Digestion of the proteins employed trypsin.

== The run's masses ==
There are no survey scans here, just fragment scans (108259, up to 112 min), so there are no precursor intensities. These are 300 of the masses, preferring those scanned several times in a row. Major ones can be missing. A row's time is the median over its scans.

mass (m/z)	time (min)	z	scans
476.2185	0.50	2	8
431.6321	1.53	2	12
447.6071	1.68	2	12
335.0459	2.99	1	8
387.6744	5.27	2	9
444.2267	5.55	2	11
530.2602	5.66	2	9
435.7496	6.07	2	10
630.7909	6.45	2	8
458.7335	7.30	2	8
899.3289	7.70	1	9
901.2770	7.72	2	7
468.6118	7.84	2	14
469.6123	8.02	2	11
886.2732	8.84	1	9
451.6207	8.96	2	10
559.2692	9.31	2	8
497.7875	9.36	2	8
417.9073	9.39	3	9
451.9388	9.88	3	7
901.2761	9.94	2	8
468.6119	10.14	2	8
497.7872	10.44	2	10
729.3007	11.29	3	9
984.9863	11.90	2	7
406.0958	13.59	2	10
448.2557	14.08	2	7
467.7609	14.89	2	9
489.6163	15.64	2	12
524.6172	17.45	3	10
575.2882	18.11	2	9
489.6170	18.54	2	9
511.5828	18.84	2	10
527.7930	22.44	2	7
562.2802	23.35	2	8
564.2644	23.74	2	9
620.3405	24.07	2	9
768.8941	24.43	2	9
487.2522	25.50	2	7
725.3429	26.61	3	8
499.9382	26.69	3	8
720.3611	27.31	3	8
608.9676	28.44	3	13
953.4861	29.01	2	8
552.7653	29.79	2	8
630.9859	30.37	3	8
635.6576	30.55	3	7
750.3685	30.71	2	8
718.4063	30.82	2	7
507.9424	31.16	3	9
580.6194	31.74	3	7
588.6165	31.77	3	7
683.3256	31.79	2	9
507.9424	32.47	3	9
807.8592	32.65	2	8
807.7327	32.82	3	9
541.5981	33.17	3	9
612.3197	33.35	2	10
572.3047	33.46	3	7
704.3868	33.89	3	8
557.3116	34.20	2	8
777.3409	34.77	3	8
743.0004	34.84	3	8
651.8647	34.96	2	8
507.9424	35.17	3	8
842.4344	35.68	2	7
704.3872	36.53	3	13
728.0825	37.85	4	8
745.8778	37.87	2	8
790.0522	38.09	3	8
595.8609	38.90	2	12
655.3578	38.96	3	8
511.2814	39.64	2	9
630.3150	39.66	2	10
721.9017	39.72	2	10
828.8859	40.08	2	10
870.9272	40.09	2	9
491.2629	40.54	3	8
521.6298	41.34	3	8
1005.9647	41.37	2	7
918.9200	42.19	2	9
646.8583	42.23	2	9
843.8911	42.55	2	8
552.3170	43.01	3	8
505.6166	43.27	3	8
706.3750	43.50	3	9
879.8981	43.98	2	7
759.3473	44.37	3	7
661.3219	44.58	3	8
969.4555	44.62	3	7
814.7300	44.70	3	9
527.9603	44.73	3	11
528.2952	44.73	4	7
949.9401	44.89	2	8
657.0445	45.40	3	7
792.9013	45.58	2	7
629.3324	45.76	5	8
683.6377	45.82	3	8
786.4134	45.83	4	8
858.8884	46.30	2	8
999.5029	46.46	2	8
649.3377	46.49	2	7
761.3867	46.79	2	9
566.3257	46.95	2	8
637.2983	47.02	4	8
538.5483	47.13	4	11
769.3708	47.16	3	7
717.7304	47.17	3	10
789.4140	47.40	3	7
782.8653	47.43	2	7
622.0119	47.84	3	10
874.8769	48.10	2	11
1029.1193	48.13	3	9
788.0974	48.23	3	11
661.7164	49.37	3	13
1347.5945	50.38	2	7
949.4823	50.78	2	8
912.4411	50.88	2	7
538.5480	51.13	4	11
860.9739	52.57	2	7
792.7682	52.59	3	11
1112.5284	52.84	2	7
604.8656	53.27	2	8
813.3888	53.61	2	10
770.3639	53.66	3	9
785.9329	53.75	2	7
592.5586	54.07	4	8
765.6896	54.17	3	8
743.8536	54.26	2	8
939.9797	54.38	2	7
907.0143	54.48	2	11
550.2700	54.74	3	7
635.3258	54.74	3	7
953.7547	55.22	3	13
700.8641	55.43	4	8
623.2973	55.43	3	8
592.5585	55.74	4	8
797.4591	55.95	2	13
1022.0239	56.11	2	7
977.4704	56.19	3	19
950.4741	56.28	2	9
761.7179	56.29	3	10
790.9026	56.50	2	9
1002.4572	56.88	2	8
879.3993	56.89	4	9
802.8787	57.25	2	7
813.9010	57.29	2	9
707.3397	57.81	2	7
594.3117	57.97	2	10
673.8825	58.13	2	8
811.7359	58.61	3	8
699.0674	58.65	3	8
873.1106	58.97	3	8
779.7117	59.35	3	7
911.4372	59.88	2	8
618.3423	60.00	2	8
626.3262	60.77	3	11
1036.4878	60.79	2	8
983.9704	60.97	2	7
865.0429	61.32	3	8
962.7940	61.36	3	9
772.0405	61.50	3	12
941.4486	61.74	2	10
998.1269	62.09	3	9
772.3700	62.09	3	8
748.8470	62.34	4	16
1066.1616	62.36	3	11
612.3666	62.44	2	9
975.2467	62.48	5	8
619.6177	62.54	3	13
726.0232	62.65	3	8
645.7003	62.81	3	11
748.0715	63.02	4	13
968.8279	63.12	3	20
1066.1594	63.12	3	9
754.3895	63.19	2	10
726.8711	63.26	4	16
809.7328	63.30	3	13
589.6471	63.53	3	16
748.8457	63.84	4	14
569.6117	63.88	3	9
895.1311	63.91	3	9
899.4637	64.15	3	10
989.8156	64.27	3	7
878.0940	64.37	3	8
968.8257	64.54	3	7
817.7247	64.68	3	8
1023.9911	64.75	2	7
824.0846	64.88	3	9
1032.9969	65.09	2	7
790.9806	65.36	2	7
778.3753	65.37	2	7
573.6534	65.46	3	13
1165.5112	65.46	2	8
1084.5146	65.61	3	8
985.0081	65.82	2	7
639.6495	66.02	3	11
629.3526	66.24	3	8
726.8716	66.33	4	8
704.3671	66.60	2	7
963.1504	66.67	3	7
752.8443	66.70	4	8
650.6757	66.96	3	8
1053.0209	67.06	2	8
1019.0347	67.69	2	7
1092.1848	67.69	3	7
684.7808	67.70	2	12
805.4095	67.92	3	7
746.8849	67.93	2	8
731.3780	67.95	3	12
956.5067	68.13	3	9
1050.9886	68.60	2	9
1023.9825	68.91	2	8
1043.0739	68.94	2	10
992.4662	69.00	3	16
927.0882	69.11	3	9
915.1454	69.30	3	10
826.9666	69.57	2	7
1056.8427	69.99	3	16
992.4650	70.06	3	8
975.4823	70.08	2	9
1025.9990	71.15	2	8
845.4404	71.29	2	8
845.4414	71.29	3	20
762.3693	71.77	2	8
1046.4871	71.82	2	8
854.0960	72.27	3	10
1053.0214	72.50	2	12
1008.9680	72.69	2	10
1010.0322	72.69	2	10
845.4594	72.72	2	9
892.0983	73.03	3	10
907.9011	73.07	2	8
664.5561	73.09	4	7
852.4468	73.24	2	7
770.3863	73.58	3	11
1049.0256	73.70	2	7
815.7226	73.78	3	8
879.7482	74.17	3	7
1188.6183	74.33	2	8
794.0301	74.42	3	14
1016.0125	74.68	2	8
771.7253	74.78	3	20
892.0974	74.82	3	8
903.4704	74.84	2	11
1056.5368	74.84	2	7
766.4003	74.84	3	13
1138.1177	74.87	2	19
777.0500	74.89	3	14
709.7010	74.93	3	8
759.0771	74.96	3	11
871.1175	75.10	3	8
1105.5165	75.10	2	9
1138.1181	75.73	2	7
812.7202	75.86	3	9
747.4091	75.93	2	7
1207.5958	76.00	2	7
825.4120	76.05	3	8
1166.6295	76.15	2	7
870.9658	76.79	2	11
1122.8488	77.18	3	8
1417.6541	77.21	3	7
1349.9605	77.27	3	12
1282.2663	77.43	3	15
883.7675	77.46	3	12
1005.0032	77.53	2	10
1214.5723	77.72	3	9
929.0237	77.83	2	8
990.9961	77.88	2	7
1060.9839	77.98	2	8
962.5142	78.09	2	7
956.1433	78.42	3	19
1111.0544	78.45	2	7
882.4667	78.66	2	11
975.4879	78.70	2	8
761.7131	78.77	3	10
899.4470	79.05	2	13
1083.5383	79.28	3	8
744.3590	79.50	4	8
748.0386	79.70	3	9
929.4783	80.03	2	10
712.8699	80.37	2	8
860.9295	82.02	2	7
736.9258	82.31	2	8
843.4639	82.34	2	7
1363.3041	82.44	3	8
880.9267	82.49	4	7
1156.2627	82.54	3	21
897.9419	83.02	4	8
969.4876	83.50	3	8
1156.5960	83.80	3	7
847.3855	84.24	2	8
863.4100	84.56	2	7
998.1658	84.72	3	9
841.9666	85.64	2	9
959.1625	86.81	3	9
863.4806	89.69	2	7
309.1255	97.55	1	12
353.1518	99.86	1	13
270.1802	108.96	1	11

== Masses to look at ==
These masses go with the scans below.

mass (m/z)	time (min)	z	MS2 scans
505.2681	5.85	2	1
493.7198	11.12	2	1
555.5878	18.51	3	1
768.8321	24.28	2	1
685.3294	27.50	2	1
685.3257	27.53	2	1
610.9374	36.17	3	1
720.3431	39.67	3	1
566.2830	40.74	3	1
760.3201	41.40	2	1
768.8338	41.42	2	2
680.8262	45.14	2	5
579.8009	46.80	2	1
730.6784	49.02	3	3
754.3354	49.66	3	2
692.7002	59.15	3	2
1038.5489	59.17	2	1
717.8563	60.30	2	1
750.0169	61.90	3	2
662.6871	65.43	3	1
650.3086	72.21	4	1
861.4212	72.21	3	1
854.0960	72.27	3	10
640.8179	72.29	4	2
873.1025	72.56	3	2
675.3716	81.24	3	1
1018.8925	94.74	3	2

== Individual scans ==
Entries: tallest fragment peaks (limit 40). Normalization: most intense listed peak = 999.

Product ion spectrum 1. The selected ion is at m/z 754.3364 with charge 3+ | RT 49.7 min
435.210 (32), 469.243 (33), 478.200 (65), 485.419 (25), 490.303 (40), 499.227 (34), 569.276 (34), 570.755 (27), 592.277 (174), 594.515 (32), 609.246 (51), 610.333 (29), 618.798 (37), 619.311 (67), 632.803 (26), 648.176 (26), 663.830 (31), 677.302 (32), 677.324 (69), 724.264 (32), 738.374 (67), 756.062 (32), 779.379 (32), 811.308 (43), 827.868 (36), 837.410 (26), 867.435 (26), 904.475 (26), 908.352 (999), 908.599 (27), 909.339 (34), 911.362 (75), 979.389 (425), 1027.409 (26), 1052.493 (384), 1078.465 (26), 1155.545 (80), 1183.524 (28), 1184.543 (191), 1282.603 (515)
Fragment matches:
m/z 478.200: y4
m/z 609.246: y5
m/z 724.264: y6
m/z 811.308: y7
m/z 908.352: y8
m/z 979.389: y9
m/z 1078.465: y10
m/z 738.374: b7
m/z 469.243: b10++
m/z 1052.493: b11
m/z 1183.524: b12
m/z 592.277: b12++
m/z 1282.603: b13
m/z 677.324: b14++
m/z 632.803: b13-H2O++
m/z 1155.545: a12
Proposed peptides:
* TALSHVEAGADMVAPSDMMDGR - probable

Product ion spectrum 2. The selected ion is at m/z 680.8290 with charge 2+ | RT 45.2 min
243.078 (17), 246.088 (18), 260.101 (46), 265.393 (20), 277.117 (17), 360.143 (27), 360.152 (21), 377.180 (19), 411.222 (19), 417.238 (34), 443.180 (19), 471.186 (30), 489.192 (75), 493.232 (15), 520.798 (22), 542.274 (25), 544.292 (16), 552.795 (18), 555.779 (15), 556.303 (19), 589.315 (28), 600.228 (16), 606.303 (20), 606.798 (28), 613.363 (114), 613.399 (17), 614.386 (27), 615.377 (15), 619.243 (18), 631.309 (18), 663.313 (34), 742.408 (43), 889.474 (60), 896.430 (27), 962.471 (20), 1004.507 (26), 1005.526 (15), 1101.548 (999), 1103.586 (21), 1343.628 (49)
Fragment matches:
m/z 417.238: y3
m/z 613.363: y5
m/z 742.408: y6
m/z 889.474: y7
m/z 1004.507: y8
m/z 1101.548: y9
m/z 260.101: b2
m/z 619.243: b5
m/z 542.274: y9-H2O++
m/z 606.303: y10-H2O++
m/z 606.798: y10-NH3++
m/z 243.078: b2-NH3
m/z 277.117: int. FE
m/z 360.152: int. PDF
m/z 489.192: int. PDFE
Proposed peptides:
* MQPDFEPVIER - confident

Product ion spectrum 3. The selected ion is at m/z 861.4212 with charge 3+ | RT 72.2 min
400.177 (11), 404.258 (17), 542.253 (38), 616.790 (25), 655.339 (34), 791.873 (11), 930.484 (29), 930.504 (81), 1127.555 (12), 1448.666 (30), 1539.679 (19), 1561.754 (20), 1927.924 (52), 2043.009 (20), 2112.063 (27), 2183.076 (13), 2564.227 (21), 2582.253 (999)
Fragment matches:
m/z 404.258: y3
m/z 930.504: y9
m/z 1927.924: y18
m/z 2112.063: y20
m/z 2183.076: y21
m/z 1127.555: y22++
m/z 400.177: b5
m/z 542.253: b7
m/z 655.339: b8
m/z 1539.679: b16
m/z 2582.253: prec
Proposed peptides:
* AADAAAAIGEGLQAFC[Carbamidomethyl]IPGSVADTRK with a sodium ion in place of a proton (+21.982 Da) (unlocalised) - possible

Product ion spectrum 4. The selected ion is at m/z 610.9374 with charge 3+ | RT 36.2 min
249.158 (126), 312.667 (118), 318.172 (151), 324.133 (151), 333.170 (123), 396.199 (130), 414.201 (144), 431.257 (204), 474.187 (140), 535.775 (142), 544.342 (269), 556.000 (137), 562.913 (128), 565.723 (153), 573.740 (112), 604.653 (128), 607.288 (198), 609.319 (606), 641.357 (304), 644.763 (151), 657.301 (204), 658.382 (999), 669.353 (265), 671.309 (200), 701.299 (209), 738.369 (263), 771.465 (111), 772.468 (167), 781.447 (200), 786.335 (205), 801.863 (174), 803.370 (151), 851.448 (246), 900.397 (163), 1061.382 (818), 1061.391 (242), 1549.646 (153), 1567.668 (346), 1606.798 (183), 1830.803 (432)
Fragment matches: no ion series assigned
Proposed peptides: not identified

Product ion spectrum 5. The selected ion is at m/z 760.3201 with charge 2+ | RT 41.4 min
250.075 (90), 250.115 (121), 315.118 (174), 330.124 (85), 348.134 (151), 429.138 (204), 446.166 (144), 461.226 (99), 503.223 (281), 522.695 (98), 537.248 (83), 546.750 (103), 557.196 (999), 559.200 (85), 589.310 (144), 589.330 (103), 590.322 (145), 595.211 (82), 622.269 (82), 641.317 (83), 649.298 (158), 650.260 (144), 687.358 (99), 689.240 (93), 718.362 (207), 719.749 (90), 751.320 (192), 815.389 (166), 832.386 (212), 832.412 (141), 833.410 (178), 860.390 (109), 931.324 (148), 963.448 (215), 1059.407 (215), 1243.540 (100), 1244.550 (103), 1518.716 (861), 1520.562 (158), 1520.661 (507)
Fragment matches:
m/z 348.134: y3
m/z 461.226: y4
m/z 589.310: y5
m/z 718.362: y6
m/z 832.412: y7
m/z 963.448: y8
m/z 429.138: b4
m/z 557.196: b5
m/z 931.324: b8
m/z 1059.407: b9
m/z 1243.540: b11
m/z 622.269: b11++
m/z 330.124: y3-H2O
m/z 815.389: y7-NH3
m/z 537.248: y9-H2O++
m/z 751.320: prec-H2O++
m/z 446.166: int. MADQ
m/z 503.223: int. MNEK
m/z 1244.550: b11 13C
Proposed peptides:
* [Gln->pyro-Glu]-QMADQMNEKLAEE - confident

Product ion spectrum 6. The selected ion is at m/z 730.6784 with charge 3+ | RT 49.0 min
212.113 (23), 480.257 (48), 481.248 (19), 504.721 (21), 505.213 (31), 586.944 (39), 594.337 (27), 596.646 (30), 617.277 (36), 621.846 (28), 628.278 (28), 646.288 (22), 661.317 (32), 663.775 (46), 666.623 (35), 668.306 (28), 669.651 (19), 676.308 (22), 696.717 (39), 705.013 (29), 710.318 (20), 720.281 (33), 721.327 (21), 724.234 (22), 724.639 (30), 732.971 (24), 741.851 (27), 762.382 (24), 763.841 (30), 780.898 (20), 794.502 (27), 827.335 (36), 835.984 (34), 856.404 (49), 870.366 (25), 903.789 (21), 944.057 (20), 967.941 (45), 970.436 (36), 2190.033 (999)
Fragment matches:
m/z 668.306: y5
m/z 870.366: y7
m/z 663.775: y11++
m/z 763.841: y13++
m/z 967.941: y17++
m/z 480.257: b5
m/z 2190.033: prec
Proposed peptides:
* ALASHALSIFGDHSDVYAC[Carbamidomethyl]R - probable

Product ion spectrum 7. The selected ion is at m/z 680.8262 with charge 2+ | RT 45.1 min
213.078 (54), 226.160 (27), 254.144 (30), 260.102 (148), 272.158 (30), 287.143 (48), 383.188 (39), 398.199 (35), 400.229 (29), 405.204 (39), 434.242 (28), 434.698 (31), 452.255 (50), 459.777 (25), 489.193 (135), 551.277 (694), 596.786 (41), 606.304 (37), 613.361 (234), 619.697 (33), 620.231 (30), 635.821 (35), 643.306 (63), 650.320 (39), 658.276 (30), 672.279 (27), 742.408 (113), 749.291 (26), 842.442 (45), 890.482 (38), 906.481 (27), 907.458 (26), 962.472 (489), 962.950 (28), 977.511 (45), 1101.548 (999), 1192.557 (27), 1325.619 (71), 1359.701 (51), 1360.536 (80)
Same precursor as scan 2 and at about the same time. The peaks in common include scan 2's b2, y5, y6 and y9.
Fragment matches:
m/z 613.361: y5
m/z 742.408: y6
m/z 1101.548: y9
m/z 551.277: y9++
m/z 260.102: b2
m/z 606.304: y10-H2O++
m/z 489.193: int. PDFE
Proposed peptides:
* MQPDFEPVIER - probable

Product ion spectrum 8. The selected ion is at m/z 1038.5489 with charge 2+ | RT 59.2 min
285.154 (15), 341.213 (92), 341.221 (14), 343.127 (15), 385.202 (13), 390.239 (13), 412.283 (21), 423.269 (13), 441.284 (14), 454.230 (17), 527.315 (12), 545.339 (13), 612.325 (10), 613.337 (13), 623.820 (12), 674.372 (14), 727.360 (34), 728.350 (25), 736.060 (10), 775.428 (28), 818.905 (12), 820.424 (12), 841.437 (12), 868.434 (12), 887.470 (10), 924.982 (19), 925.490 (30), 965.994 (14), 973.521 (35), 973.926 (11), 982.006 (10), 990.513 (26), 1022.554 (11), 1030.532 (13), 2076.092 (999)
Fragment matches:
m/z 545.339: y4
m/z 674.372: y5
m/z 775.428: y6
m/z 990.513: y8
m/z 818.905: y14++
m/z 868.434: y15++
m/z 924.982: y16++
m/z 341.221: b3
m/z 612.325: b6
m/z 727.360: b7
m/z 2076.092: prec
m/z 925.490: y16++ 13C
Proposed peptides:
* VQLVGDDLFVTNTERLEK - probable

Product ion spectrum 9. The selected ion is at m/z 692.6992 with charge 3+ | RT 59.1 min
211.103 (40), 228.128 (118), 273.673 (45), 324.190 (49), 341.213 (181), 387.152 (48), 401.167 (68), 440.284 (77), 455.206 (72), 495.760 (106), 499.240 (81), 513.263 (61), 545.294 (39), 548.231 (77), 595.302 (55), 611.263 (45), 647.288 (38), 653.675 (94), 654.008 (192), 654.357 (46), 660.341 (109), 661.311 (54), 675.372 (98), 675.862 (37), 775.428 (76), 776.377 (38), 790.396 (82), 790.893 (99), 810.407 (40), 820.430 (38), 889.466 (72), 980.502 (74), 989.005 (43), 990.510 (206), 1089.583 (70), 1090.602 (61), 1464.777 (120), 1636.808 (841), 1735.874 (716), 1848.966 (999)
The same neutral mass as scan 8, in a different charge state and at about the same time. Recurring here: scan 8's b3, y6 and y8.
Fragment matches:
m/z 775.428: y6
m/z 889.466: y7
m/z 990.510: y8
m/z 495.760: y8++
m/z 1089.583: y9
m/z 545.294: y9++
m/z 675.372: y11++
m/z 1464.777: y12
m/z 790.396: y13++
m/z 1636.808: y14
m/z 1735.874: y15
m/z 1848.966: y16
m/z 989.005: y17++
m/z 341.213: b3
m/z 440.284: b4
m/z 980.502: y17-NH3++
m/z 211.103: b2-NH3
m/z 324.190: b3-NH3
m/z 595.302: b6-NH3
m/z 387.152: int. VGDD
m/z 401.167: int. GDDL
m/z 790.893: y13++ 13C
Proposed peptides:
* VQLVGDDLFVTNTERLEK - confident

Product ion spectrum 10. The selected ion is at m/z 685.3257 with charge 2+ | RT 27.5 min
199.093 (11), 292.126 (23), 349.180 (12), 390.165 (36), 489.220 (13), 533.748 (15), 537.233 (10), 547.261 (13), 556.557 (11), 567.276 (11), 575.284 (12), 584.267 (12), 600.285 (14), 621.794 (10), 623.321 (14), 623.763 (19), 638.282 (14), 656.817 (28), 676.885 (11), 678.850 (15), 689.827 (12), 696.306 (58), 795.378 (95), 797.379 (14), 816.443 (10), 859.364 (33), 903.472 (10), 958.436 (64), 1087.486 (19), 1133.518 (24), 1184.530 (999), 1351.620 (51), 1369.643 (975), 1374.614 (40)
Fragment matches:
m/z 567.276: y4
m/z 696.306: y5
m/z 795.378: y6
m/z 958.436: y7
m/z 1087.486: y8
m/z 1184.530: y9
m/z 656.817: y10++
m/z 575.284: b5
m/z 584.267: y9-NH3++
m/z 1369.643: prec
m/z 390.165: int. PEY
Proposed peptides:
* GKPEYVENFMR - confident

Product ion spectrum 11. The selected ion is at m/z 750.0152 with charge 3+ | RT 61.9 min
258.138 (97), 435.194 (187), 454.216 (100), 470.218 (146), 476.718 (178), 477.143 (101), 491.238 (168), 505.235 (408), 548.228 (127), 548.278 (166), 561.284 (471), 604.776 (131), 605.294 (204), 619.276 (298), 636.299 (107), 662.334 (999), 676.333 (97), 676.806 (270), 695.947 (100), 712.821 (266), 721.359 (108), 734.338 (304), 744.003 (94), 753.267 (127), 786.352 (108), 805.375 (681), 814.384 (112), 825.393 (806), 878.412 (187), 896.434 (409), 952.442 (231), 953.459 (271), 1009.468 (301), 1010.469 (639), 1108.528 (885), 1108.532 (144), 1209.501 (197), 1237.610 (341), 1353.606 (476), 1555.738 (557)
Fragment matches:
m/z 561.284: y5
m/z 662.334: y6
m/z 825.393: y7
m/z 896.434: y8
m/z 435.194: b3
m/z 548.278: b4
m/z 734.338: b6
m/z 805.375: b7
m/z 952.442: b8
m/z 476.718: b8++
m/z 1009.468: b9
m/z 505.235: b9++
m/z 1108.532: b10
m/z 676.806: b12++
m/z 878.412: y8-H2O
m/z 744.003: prec-H2O+++
Proposed peptides:
* YRDIADAFGVEDAYTGDLEK - confident

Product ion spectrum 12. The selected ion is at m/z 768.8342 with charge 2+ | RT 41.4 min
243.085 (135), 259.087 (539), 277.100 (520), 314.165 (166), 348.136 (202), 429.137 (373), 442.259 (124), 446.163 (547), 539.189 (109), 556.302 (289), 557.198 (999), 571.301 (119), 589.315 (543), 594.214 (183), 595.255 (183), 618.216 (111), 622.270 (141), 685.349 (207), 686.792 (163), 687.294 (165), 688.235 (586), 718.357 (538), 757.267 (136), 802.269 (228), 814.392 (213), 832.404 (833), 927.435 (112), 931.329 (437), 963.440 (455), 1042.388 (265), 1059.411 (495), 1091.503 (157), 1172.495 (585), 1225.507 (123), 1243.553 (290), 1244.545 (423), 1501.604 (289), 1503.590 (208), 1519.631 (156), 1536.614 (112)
Compared with scan 5, the neutral mass is about 17.03 Da heavier. The peaks in common include scan 5's y3, y5, y6, y7 and y8. Shifted by that mass: that scan's b4 to 446.163.
Fragment matches:
m/z 277.100: y2
m/z 348.136: y3
m/z 589.315: y5
m/z 718.357: y6
m/z 832.404: y7
m/z 963.440: y8
m/z 1091.503: y9
m/z 446.163: b4
m/z 259.087: y2-H2O
m/z 571.301: y5-H2O
m/z 814.392: y7-H2O
m/z 595.255: y10-NH3++
m/z 429.137: b4-NH3
m/z 557.198: b5-NH3
m/z 688.235: b6-NH3
m/z 802.269: b7-NH3
m/z 931.329: b8-NH3
m/z 1059.411: b9-NH3
m/z 1172.495: b10-NH3
m/z 1243.553: b11-NH3
m/z 622.270: b11-NH3++
m/z 686.792: b12-NH3++
m/z 687.294: b12-NH3++ 13C
Proposed peptides:
* QMADQMNEKLAEE - confident

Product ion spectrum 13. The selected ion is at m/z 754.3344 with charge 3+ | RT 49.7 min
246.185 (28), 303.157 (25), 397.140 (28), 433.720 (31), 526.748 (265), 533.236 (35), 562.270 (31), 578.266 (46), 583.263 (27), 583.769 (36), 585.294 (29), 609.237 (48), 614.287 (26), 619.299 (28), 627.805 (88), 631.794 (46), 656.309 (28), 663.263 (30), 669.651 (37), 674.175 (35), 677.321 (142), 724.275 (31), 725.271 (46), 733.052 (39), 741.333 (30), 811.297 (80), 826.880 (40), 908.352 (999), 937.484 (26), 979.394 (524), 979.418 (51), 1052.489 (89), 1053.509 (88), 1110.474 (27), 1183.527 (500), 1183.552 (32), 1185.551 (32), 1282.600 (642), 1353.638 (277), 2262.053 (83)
The same precursor as scan 1 and at about the same time. Recurring here: that scan's b11, b13, b14++, y5, y6, y7, y8 and y9.
Fragment matches:
m/z 609.237: y5
m/z 724.275: y6
m/z 811.297: y7
m/z 908.352: y8
m/z 979.394: y9
m/z 433.720: b9++
m/z 937.484: b10
m/z 1052.489: b11
m/z 526.748: b11++
m/z 1183.552: b12
m/z 1282.600: b13
m/z 1353.638: b14
m/z 677.321: b14++
m/z 826.880: b17++
m/z 979.418: y19-H2O++
m/z 583.263: b12-H2O++
m/z 583.769: b12-H2O++ 13C
Proposed peptides:
* TALSHVEAGADMVAPSDMMDGR - probable

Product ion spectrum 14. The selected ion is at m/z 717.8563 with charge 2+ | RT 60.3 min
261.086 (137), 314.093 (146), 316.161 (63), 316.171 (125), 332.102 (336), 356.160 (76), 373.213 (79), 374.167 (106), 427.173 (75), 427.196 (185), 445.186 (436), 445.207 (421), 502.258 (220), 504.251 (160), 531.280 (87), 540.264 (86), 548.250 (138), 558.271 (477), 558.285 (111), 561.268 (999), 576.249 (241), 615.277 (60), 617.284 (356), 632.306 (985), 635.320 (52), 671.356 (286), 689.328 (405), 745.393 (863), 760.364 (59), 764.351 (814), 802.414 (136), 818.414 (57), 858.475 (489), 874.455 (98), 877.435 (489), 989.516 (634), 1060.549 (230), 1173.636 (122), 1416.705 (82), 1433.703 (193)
Fragment matches:
m/z 373.213: y3
m/z 502.258: y4
m/z 617.284: y5
m/z 764.351: y6
m/z 877.435: y7
m/z 332.102: b3
m/z 445.186: b4
m/z 558.271: b5
m/z 671.356: b6
m/z 374.167: y6-NH3++
m/z 314.093: b3-H2O
m/z 540.264: b5-H2O
Proposed peptides:
* DSEILIFDEPTR - confident
Looks chimeric with: EMLAMILAGGQGSR [z=2] - b2 261.086, b4 445.207, y5 504.251, y6 561.268, b5 576.249, y7 632.306, b6 689.328, y8 745.393, b7 802.414, y9 858.475, y10 989.516, y11 1060.549, y12 1173.636

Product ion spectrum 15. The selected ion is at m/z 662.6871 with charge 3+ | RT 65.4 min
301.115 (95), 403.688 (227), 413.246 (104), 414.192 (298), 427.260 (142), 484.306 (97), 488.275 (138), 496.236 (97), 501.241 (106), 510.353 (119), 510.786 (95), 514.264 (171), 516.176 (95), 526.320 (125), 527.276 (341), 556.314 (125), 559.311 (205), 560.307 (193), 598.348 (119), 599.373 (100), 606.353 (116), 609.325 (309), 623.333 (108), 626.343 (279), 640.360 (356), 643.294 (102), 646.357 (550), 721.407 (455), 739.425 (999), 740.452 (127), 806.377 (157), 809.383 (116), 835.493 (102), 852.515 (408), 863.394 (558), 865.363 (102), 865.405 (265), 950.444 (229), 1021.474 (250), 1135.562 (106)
Fragment matches:
m/z 488.275: y5
m/z 559.311: y6
m/z 646.357: y7
m/z 806.377: y8
m/z 403.688: y8++
m/z 863.394: y9
m/z 950.444: y10
m/z 1021.474: y11
m/z 527.276: b5
m/z 640.360: b6
m/z 739.425: b7
m/z 852.515: b8
m/z 721.407: y15-H2O++
m/z 623.333: b6-NH3
m/z 835.493: b8-NH3
m/z 414.192: int. IAND
Proposed peptides:
* LIANDIVIIASGC[Carbamidomethyl]SAQAAAK - confident

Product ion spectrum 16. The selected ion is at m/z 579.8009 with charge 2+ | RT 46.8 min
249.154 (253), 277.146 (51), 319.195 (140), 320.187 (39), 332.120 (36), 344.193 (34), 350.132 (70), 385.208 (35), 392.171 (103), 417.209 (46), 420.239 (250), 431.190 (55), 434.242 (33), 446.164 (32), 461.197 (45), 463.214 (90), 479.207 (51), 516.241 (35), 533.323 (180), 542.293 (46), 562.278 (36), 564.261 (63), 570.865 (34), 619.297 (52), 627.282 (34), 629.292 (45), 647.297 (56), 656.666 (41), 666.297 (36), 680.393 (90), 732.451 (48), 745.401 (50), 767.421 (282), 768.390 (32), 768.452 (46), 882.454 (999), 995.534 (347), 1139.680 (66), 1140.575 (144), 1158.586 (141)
Fragment matches:
m/z 319.195: y3
m/z 420.239: y4
m/z 533.323: y5
m/z 680.393: y6
m/z 767.421: y7
m/z 882.454: y8
m/z 995.534: y9
m/z 392.171: b3
m/z 479.207: b4
m/z 461.197: b4-H2O
m/z 249.154: a2
m/z 1158.586: prec
m/z 332.120: int. DSF-H2O
m/z 350.132: int. DSF
m/z 463.214: int. LDSF
Proposed peptides:
* YLDSFLTTAK - confident

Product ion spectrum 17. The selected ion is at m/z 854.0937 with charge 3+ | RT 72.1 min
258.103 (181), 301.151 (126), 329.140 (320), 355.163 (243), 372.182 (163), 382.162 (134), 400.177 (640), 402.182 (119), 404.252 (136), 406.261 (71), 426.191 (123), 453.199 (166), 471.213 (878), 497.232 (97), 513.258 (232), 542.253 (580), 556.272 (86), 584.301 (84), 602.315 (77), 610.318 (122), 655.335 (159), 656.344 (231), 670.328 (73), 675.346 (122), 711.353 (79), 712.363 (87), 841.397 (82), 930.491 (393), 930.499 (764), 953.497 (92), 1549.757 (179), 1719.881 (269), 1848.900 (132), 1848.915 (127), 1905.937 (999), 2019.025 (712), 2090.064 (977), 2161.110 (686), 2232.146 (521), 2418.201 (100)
Fragment matches:
m/z 404.252: y3
m/z 930.499: y9
m/z 602.315: y11++
m/z 711.353: y13++
m/z 1549.757: y14
m/z 1719.881: y16
m/z 1848.915: y17
m/z 1905.937: y18
m/z 2019.025: y19
m/z 2090.064: y20
m/z 2161.110: y21
m/z 2232.146: y22
m/z 2418.201: y24
m/z 258.103: b3
m/z 329.140: b4
m/z 400.177: b5
m/z 471.213: b6
m/z 542.253: b7
m/z 655.335: b8
m/z 712.363: b9
m/z 841.397: b10
m/z 382.162: b5-H2O
m/z 453.199: b6-H2O
m/z 301.151: a4
Proposed peptides:
* AADAAAAIGEGLQAFC[Carbamidomethyl]IPGSVADTRK - probable

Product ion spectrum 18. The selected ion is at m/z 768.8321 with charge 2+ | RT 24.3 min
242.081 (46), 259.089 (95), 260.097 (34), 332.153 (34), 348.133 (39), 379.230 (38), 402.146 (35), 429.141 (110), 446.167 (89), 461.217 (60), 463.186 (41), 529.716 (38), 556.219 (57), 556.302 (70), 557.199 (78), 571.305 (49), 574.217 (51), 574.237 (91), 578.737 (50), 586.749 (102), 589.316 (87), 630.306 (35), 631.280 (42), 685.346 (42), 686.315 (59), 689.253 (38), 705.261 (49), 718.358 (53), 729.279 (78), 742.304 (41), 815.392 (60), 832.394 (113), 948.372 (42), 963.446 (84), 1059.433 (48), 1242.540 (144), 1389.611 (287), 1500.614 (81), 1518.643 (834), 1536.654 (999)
The same precursor as scan 12, but 17 min earlier. The peaks in common include that scan's b4, y3, y5, y6, y7 and y8.
Fragment matches:
m/z 348.133: y3
m/z 461.217: y4
m/z 589.316: y5
m/z 718.358: y6
m/z 832.394: y7
m/z 963.446: y8
m/z 446.167: b4
m/z 574.237: b5
m/z 705.261: b6
m/z 948.372: b8
m/z 1389.611: b12
m/z 259.089: y2-H2O
m/z 571.305: y5-H2O
m/z 815.392: y7-NH3
m/z 429.141: b4-NH3
m/z 556.219: b5-H2O
m/z 557.199: b5-NH3
m/z 1059.433: b9-NH3
m/z 529.716: b9-H2O++
m/z 586.749: b10-NH3++
m/z 1242.540: b11-H2O
m/z 686.315: b12-H2O++
m/z 1536.654: prec
Proposed peptides:
* QMADQMNEKLAEE - confident

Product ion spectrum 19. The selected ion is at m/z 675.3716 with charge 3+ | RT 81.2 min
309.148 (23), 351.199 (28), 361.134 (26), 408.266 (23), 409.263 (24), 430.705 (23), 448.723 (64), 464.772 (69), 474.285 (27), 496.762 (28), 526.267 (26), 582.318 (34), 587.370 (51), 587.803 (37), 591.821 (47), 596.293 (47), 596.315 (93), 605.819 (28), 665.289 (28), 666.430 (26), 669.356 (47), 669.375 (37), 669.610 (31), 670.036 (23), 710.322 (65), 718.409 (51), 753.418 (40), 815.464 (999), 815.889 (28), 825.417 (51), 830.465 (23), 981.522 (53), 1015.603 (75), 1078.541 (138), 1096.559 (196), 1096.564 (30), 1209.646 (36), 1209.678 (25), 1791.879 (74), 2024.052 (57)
Fragment matches: no ion series assigned
Proposed peptides: unknown

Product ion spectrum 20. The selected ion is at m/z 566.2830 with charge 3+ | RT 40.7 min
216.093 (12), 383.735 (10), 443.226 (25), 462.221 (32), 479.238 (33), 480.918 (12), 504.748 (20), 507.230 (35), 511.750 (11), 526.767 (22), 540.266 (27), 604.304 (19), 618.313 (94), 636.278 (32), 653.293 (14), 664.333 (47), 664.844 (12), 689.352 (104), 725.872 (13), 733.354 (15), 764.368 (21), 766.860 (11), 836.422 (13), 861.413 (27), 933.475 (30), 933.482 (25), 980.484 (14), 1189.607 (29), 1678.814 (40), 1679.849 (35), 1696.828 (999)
Fragment matches:
m/z 462.221: y5
m/z 618.313: y7
m/z 689.352: y8
m/z 836.422: y9
m/z 933.475: y10
m/z 664.333: y13++
m/z 443.226: y13+++
m/z 480.918: y14+++
m/z 507.230: b4
m/z 636.278: b5
m/z 764.368: b6
m/z 861.413: b7
m/z 504.748: b8++
m/z 540.266: b9++
m/z 766.860: b15-H2O++
m/z 479.238: a4
m/z 1696.828: prec
Proposed peptides:
* C[Pyro-carbamidomethyl]LLHEKPFAGVNGSGK - possible

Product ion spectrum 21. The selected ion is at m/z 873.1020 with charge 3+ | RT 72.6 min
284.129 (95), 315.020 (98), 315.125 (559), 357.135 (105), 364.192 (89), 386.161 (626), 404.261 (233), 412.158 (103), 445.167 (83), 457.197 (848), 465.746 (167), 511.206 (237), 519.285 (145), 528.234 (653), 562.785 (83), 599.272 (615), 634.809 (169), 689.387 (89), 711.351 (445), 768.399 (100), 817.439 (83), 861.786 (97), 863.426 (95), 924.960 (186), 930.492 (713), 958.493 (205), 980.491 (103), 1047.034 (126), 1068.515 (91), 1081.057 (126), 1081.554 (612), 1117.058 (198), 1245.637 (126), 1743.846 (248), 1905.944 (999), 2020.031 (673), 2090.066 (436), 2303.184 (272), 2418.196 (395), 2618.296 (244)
Compared with scan 17, this peptide measures about 57.02 Da heavier. The peaks in common include that scan's y3, y9, y13++, y18, y20 and y24. Shifted by that mass: that scan's b3 to 315.125, b4 to 386.161, b5 to 457.197, b6 to 528.234, b7 to 599.272.
Fragment matches:
m/z 404.261: y3
m/z 519.285: y4
m/z 689.387: y6
m/z 930.492: y9
m/z 465.746: y9++
m/z 711.351: y13++
m/z 924.960: y17++
m/z 1905.944: y18
m/z 2090.066: y20
m/z 1081.057: y21++
m/z 2303.184: y23
m/z 2418.196: y24
m/z 315.125: b3
m/z 386.161: b4
m/z 457.197: b5
m/z 528.234: b6
m/z 599.272: b7
m/z 1068.515: b12
Proposed peptides:
* [Carbamidomethyl]-AADAAAAIGEGLQAFC[Carbamidomethyl]IPGSVADTRK - likely

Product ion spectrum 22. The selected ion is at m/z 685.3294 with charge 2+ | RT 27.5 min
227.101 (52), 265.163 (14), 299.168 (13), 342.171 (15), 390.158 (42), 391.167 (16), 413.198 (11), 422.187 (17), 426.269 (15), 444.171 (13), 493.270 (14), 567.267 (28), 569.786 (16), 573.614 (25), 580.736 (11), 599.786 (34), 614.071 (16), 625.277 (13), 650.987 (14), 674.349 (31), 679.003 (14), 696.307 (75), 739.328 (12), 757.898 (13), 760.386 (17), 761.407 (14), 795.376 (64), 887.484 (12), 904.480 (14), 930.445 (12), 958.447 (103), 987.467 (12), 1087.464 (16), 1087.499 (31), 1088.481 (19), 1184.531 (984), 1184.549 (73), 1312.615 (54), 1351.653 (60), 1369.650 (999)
The same precursor as scan 10 and at about the same time. Shared peaks include that scan's y4, y5, y6, y7, y8 and y9.
Fragment matches:
m/z 567.267: y4
m/z 696.307: y5
m/z 795.376: y6
m/z 958.447: y7
m/z 1087.499: y8
m/z 1184.549: y9
m/z 1312.615: y10
m/z 674.349: b6
m/z 265.163: b3-H2O
m/z 1369.650: prec
Proposed peptides:
* GKPEYVENFMR - confident

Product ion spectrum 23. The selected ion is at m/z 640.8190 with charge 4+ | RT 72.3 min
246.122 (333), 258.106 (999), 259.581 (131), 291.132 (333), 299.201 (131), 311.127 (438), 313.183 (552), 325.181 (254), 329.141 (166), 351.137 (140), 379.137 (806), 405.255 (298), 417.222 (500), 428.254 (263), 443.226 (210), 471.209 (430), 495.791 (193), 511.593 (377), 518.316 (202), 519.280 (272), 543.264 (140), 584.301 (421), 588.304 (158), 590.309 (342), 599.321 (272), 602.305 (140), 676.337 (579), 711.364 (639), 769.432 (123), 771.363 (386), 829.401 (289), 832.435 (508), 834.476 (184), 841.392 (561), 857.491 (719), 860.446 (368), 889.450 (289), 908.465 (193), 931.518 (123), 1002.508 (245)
The same neutral mass as scan 17, at another charge and at about the same time. Shared peaks include that scan's b3, b4, b6, b10, y11++ and y13++.
Fragment matches:
m/z 519.280: y4
m/z 590.309: y5
m/z 417.222: y8++
m/z 602.305: y11++
m/z 711.364: y13++
m/z 860.446: y16++
m/z 258.106: b3
m/z 329.141: b4
m/z 471.209: b6
m/z 841.392: b10
m/z 311.127: b4-H2O
m/z 313.183: int. LQA
m/z 379.137: int. AFC[Carbamidomethyl]
Proposed peptides:
* AADAAAAIGEGLQAFC[Carbamidomethyl]IPGSVADTRK - probable

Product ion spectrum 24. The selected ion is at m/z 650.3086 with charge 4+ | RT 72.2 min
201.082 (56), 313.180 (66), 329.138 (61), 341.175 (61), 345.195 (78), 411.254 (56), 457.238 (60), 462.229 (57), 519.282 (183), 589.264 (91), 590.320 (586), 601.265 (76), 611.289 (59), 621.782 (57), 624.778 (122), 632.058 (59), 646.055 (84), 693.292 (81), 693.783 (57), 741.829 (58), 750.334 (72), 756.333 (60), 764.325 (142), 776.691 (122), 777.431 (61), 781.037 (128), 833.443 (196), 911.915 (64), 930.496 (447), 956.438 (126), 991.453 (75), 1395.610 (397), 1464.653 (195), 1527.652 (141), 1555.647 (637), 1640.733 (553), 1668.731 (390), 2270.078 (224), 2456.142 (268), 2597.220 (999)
Fragment matches: no ion series assigned
Proposed peptides: unknown

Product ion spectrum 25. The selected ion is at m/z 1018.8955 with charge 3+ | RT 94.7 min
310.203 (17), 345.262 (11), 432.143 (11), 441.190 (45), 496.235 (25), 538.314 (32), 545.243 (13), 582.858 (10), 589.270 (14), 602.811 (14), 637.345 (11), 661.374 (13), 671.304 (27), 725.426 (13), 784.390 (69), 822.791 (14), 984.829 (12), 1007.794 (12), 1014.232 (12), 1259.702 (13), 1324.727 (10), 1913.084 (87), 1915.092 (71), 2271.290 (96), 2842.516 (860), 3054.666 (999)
Fragment matches:
m/z 725.426: y7
m/z 582.858: y11++
m/z 2271.290: y21
m/z 2842.516: y26
m/z 538.314: b5
m/z 784.390: b7
m/z 3054.666: prec
Proposed peptides:
* VLPVEDMPFLPNGRPLDIVLNPLGVPSR - possible

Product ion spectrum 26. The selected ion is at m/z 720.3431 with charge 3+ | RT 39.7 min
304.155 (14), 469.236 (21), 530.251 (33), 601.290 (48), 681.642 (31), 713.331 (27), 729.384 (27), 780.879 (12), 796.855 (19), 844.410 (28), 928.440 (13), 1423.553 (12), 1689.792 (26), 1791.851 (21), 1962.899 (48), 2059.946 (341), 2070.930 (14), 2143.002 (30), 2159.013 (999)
Fragment matches:
m/z 304.155: y2
m/z 530.251: y4
m/z 601.290: y5
m/z 729.384: y6
m/z 844.410: y7
m/z 1791.851: y15
m/z 1962.899: y17
m/z 2059.946: y18
m/z 469.236: b5
m/z 928.440: b17++
m/z 2159.013: prec
Proposed peptides:
* VPGNTVENFEDIDKAPEER - confident

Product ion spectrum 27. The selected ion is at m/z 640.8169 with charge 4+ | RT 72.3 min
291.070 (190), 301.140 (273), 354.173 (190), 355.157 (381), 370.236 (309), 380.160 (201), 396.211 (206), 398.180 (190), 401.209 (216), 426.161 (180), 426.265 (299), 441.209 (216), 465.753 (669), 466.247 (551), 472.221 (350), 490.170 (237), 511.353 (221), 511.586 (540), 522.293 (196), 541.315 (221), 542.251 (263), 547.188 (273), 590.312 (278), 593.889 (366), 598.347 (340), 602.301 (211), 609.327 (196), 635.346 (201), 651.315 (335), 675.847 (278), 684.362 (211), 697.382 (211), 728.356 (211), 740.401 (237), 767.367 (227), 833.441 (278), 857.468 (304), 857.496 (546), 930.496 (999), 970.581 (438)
The same neutral mass as scan 17, in a different charge state and at about the same time. The peaks in common include scan 17's b7, y9 and y11++.
Fragment matches:
m/z 590.312: y5
m/z 833.441: y8
m/z 930.496: y9
m/z 465.753: y9++
m/z 522.293: y10++
m/z 602.301: y11++
m/z 675.847: y12++
m/z 542.251: b7
Proposed peptides:
* AADAAAAIGEGLQAFC[Carbamidomethyl]IPGSVADTRK - possible

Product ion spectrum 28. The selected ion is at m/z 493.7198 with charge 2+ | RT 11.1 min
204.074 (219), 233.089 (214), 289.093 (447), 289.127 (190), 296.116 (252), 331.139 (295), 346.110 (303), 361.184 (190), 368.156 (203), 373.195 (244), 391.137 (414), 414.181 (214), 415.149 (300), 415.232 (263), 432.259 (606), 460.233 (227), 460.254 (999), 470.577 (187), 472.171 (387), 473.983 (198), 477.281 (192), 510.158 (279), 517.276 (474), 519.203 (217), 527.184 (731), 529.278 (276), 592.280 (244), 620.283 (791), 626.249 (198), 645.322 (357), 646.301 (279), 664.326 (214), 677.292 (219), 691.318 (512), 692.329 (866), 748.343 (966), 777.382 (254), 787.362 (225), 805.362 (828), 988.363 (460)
Fragment matches:
m/z 296.116: y3
m/z 527.184: y5
m/z 626.249: y6
m/z 361.184: b3
m/z 460.254: b4
m/z 620.283: b5
m/z 691.318: b6
m/z 748.343: b7
m/z 805.362: b8
m/z 787.362: b8-H2O
m/z 432.259: a4
m/z 289.093: int. C[Carbamidomethyl]AG
m/z 331.139: int. VC[Carbamidomethyl]A
Proposed peptides:
* KTMVC[Carbamidomethyl]AGGY - confident

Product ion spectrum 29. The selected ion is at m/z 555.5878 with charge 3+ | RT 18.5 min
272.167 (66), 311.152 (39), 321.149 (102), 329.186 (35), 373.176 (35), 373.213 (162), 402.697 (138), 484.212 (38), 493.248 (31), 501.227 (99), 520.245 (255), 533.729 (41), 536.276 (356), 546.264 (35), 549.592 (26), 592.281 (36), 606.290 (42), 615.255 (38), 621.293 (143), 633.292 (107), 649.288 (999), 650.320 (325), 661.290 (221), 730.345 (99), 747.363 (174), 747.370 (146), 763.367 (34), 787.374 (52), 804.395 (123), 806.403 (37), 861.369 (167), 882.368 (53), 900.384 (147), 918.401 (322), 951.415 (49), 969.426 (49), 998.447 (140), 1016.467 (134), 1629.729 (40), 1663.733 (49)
Fragment matches:
m/z 272.167: y2
m/z 373.213: y3
m/z 536.276: y4
m/z 650.320: y5
m/z 747.370: y6
m/z 804.395: y7
m/z 402.697: y7++
m/z 1016.467: y9
m/z 373.176: b3
m/z 520.245: b4
m/z 649.288: b5
m/z 861.369: b7
m/z 918.401: b8
m/z 633.292: y5-NH3
m/z 730.345: y6-NH3
m/z 787.374: y7-NH3
m/z 998.447: y9-H2O
m/z 900.384: b8-H2O
m/z 621.293: a5
m/z 549.592: prec-H2O+++
Proposed peptides:
* SREFEPDGPNYTPR - confident

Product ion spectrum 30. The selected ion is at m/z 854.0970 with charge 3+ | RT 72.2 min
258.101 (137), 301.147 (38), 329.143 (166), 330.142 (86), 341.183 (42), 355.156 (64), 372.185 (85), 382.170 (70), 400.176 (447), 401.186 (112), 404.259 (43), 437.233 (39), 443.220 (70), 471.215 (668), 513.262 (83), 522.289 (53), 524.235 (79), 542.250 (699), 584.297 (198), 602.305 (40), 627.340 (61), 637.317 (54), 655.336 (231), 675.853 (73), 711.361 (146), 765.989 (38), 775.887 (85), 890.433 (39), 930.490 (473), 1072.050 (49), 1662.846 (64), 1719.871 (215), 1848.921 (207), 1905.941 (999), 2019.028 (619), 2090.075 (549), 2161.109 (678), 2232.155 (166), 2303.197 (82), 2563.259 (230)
The same precursor as scan 17 and at about the same time. Shared peaks include scan 17's y13++, y16, y17, y18, y19, y20, y21 and y22.
Fragment matches:
m/z 404.259: y3
m/z 930.490: y9
m/z 522.289: y10++
m/z 602.305: y11++
m/z 675.853: y12++
m/z 711.361: y13++
m/z 1662.846: y15
m/z 1719.871: y16
m/z 1848.921: y17
m/z 1905.941: y18
m/z 2019.028: y19
m/z 2090.075: y20
m/z 2161.109: y21
m/z 2232.155: y22
m/z 2303.197: y23
m/z 329.143: b4
m/z 400.176: b5
m/z 471.215: b6
m/z 542.250: b7
m/z 655.336: b8
m/z 1072.050: y21-H2O++
m/z 382.170: b5-H2O
m/z 524.235: b7-H2O
m/z 637.317: b8-H2O
m/z 301.147: a4
m/z 372.185: a5
m/z 443.220: a6
m/z 627.340: a8
Proposed peptides:
* AADAAAAIGEGLQAFC[Carbamidomethyl]IPGSVADTRK - confident

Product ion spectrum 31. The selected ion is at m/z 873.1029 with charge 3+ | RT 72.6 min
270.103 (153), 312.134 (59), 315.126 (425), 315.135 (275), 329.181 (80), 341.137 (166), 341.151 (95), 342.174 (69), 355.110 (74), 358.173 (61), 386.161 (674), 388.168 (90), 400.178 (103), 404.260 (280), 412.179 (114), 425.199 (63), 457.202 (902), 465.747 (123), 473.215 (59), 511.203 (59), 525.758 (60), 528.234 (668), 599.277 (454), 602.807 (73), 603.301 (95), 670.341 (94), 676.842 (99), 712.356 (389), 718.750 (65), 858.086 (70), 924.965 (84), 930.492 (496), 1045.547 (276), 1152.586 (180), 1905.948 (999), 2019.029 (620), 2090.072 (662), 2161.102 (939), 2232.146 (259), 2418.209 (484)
Fragment matches:
m/z 404.260: y3
m/z 930.492: y9
m/z 465.747: y9++
m/z 924.965: y17++
m/z 1905.948: y18
m/z 2019.029: y19
m/z 2090.072: y20
m/z 1045.547: y20++
m/z 2161.102: y21
m/z 2232.146: y22
m/z 2418.209: y24
m/z 315.126: b3
m/z 386.161: b4
m/z 457.202: b5
m/z 528.234: b6
m/z 599.277: b7
m/z 712.356: b8
m/z 358.173: a4
Proposed peptides:
* [Carbamidomethyl]-AADAAAAIGEGLQAFC[Carbamidomethyl]IPGSVADTRK - possible

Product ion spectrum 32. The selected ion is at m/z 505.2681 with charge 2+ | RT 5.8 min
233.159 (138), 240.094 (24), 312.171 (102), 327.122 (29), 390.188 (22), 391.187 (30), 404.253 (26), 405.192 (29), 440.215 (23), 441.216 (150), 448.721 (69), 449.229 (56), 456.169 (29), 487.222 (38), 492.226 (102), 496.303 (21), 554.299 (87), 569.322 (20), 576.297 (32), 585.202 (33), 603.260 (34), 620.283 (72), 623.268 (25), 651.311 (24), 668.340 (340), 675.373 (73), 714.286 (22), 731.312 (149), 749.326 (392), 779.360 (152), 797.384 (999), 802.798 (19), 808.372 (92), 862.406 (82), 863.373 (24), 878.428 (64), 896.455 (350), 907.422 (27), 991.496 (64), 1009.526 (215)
Fragment matches:
m/z 312.171: y2
m/z 441.216: y3
m/z 554.299: y4
m/z 668.340: y5
m/z 797.384: y6
m/z 896.455: y7
m/z 569.322: b5
m/z 651.311: y5-NH3
m/z 390.188: y6-H2O++
m/z 440.215: y7-NH3++
m/z 1009.526: prec
Proposed peptides:
* IVENLEHR - confident

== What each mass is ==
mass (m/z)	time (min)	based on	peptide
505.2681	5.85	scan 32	IVENLEHR
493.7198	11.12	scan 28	KTMVC[Carbamidomethyl]AGGY
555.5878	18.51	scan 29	SREFEPDGPNYTPR
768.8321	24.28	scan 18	QMADQMNEKLAEE
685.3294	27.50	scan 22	GKPEYVENFMR
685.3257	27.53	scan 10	GKPEYVENFMR
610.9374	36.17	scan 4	no label
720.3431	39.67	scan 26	VPGNTVENFEDIDKAPEER
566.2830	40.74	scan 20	C[Pyro-carbamidomethyl]LLHEKPFAGVNGSGK (only a guess)
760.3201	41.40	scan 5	[Gln->pyro-Glu]-QMADQMNEKLAEE
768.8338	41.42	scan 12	QMADQMNEKLAEE
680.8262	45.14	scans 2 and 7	MQPDFEPVIER
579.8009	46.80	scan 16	YLDSFLTTAK
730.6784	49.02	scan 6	ALASHALSIFGDHSDVYAC[Carbamidomethyl]R
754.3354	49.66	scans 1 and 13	TALSHVEAGADMVAPSDMMDGR
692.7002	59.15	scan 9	VQLVGDDLFVTNTERLEK
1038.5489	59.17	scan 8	VQLVGDDLFVTNTERLEK
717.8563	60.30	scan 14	DSEILIFDEPTR
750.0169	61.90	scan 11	YRDIADAFGVEDAYTGDLEK
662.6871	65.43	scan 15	LIANDIVIIASGC[Carbamidomethyl]SAQAAAK
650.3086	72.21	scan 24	no label
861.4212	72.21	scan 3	AADAAAAIGEGLQAFC[Carbamidomethyl]IPGSVADTRK + a sodium ion in place of a proton (+21.982 Da) (site open) (only a guess)
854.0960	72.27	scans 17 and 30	AADAAAAIGEGLQAFC[Carbamidomethyl]IPGSVADTRK
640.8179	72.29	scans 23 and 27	AADAAAAIGEGLQAFC[Carbamidomethyl]IPGSVADTRK
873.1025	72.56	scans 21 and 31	[Carbamidomethyl]-AADAAAAIGEGLQAFC[Carbamidomethyl]IPGSVADTRK (uncertain)
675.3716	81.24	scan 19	no label
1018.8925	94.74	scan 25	VLPVEDMPFLPNGRPLDIVLNPLGVPSR (uncertain)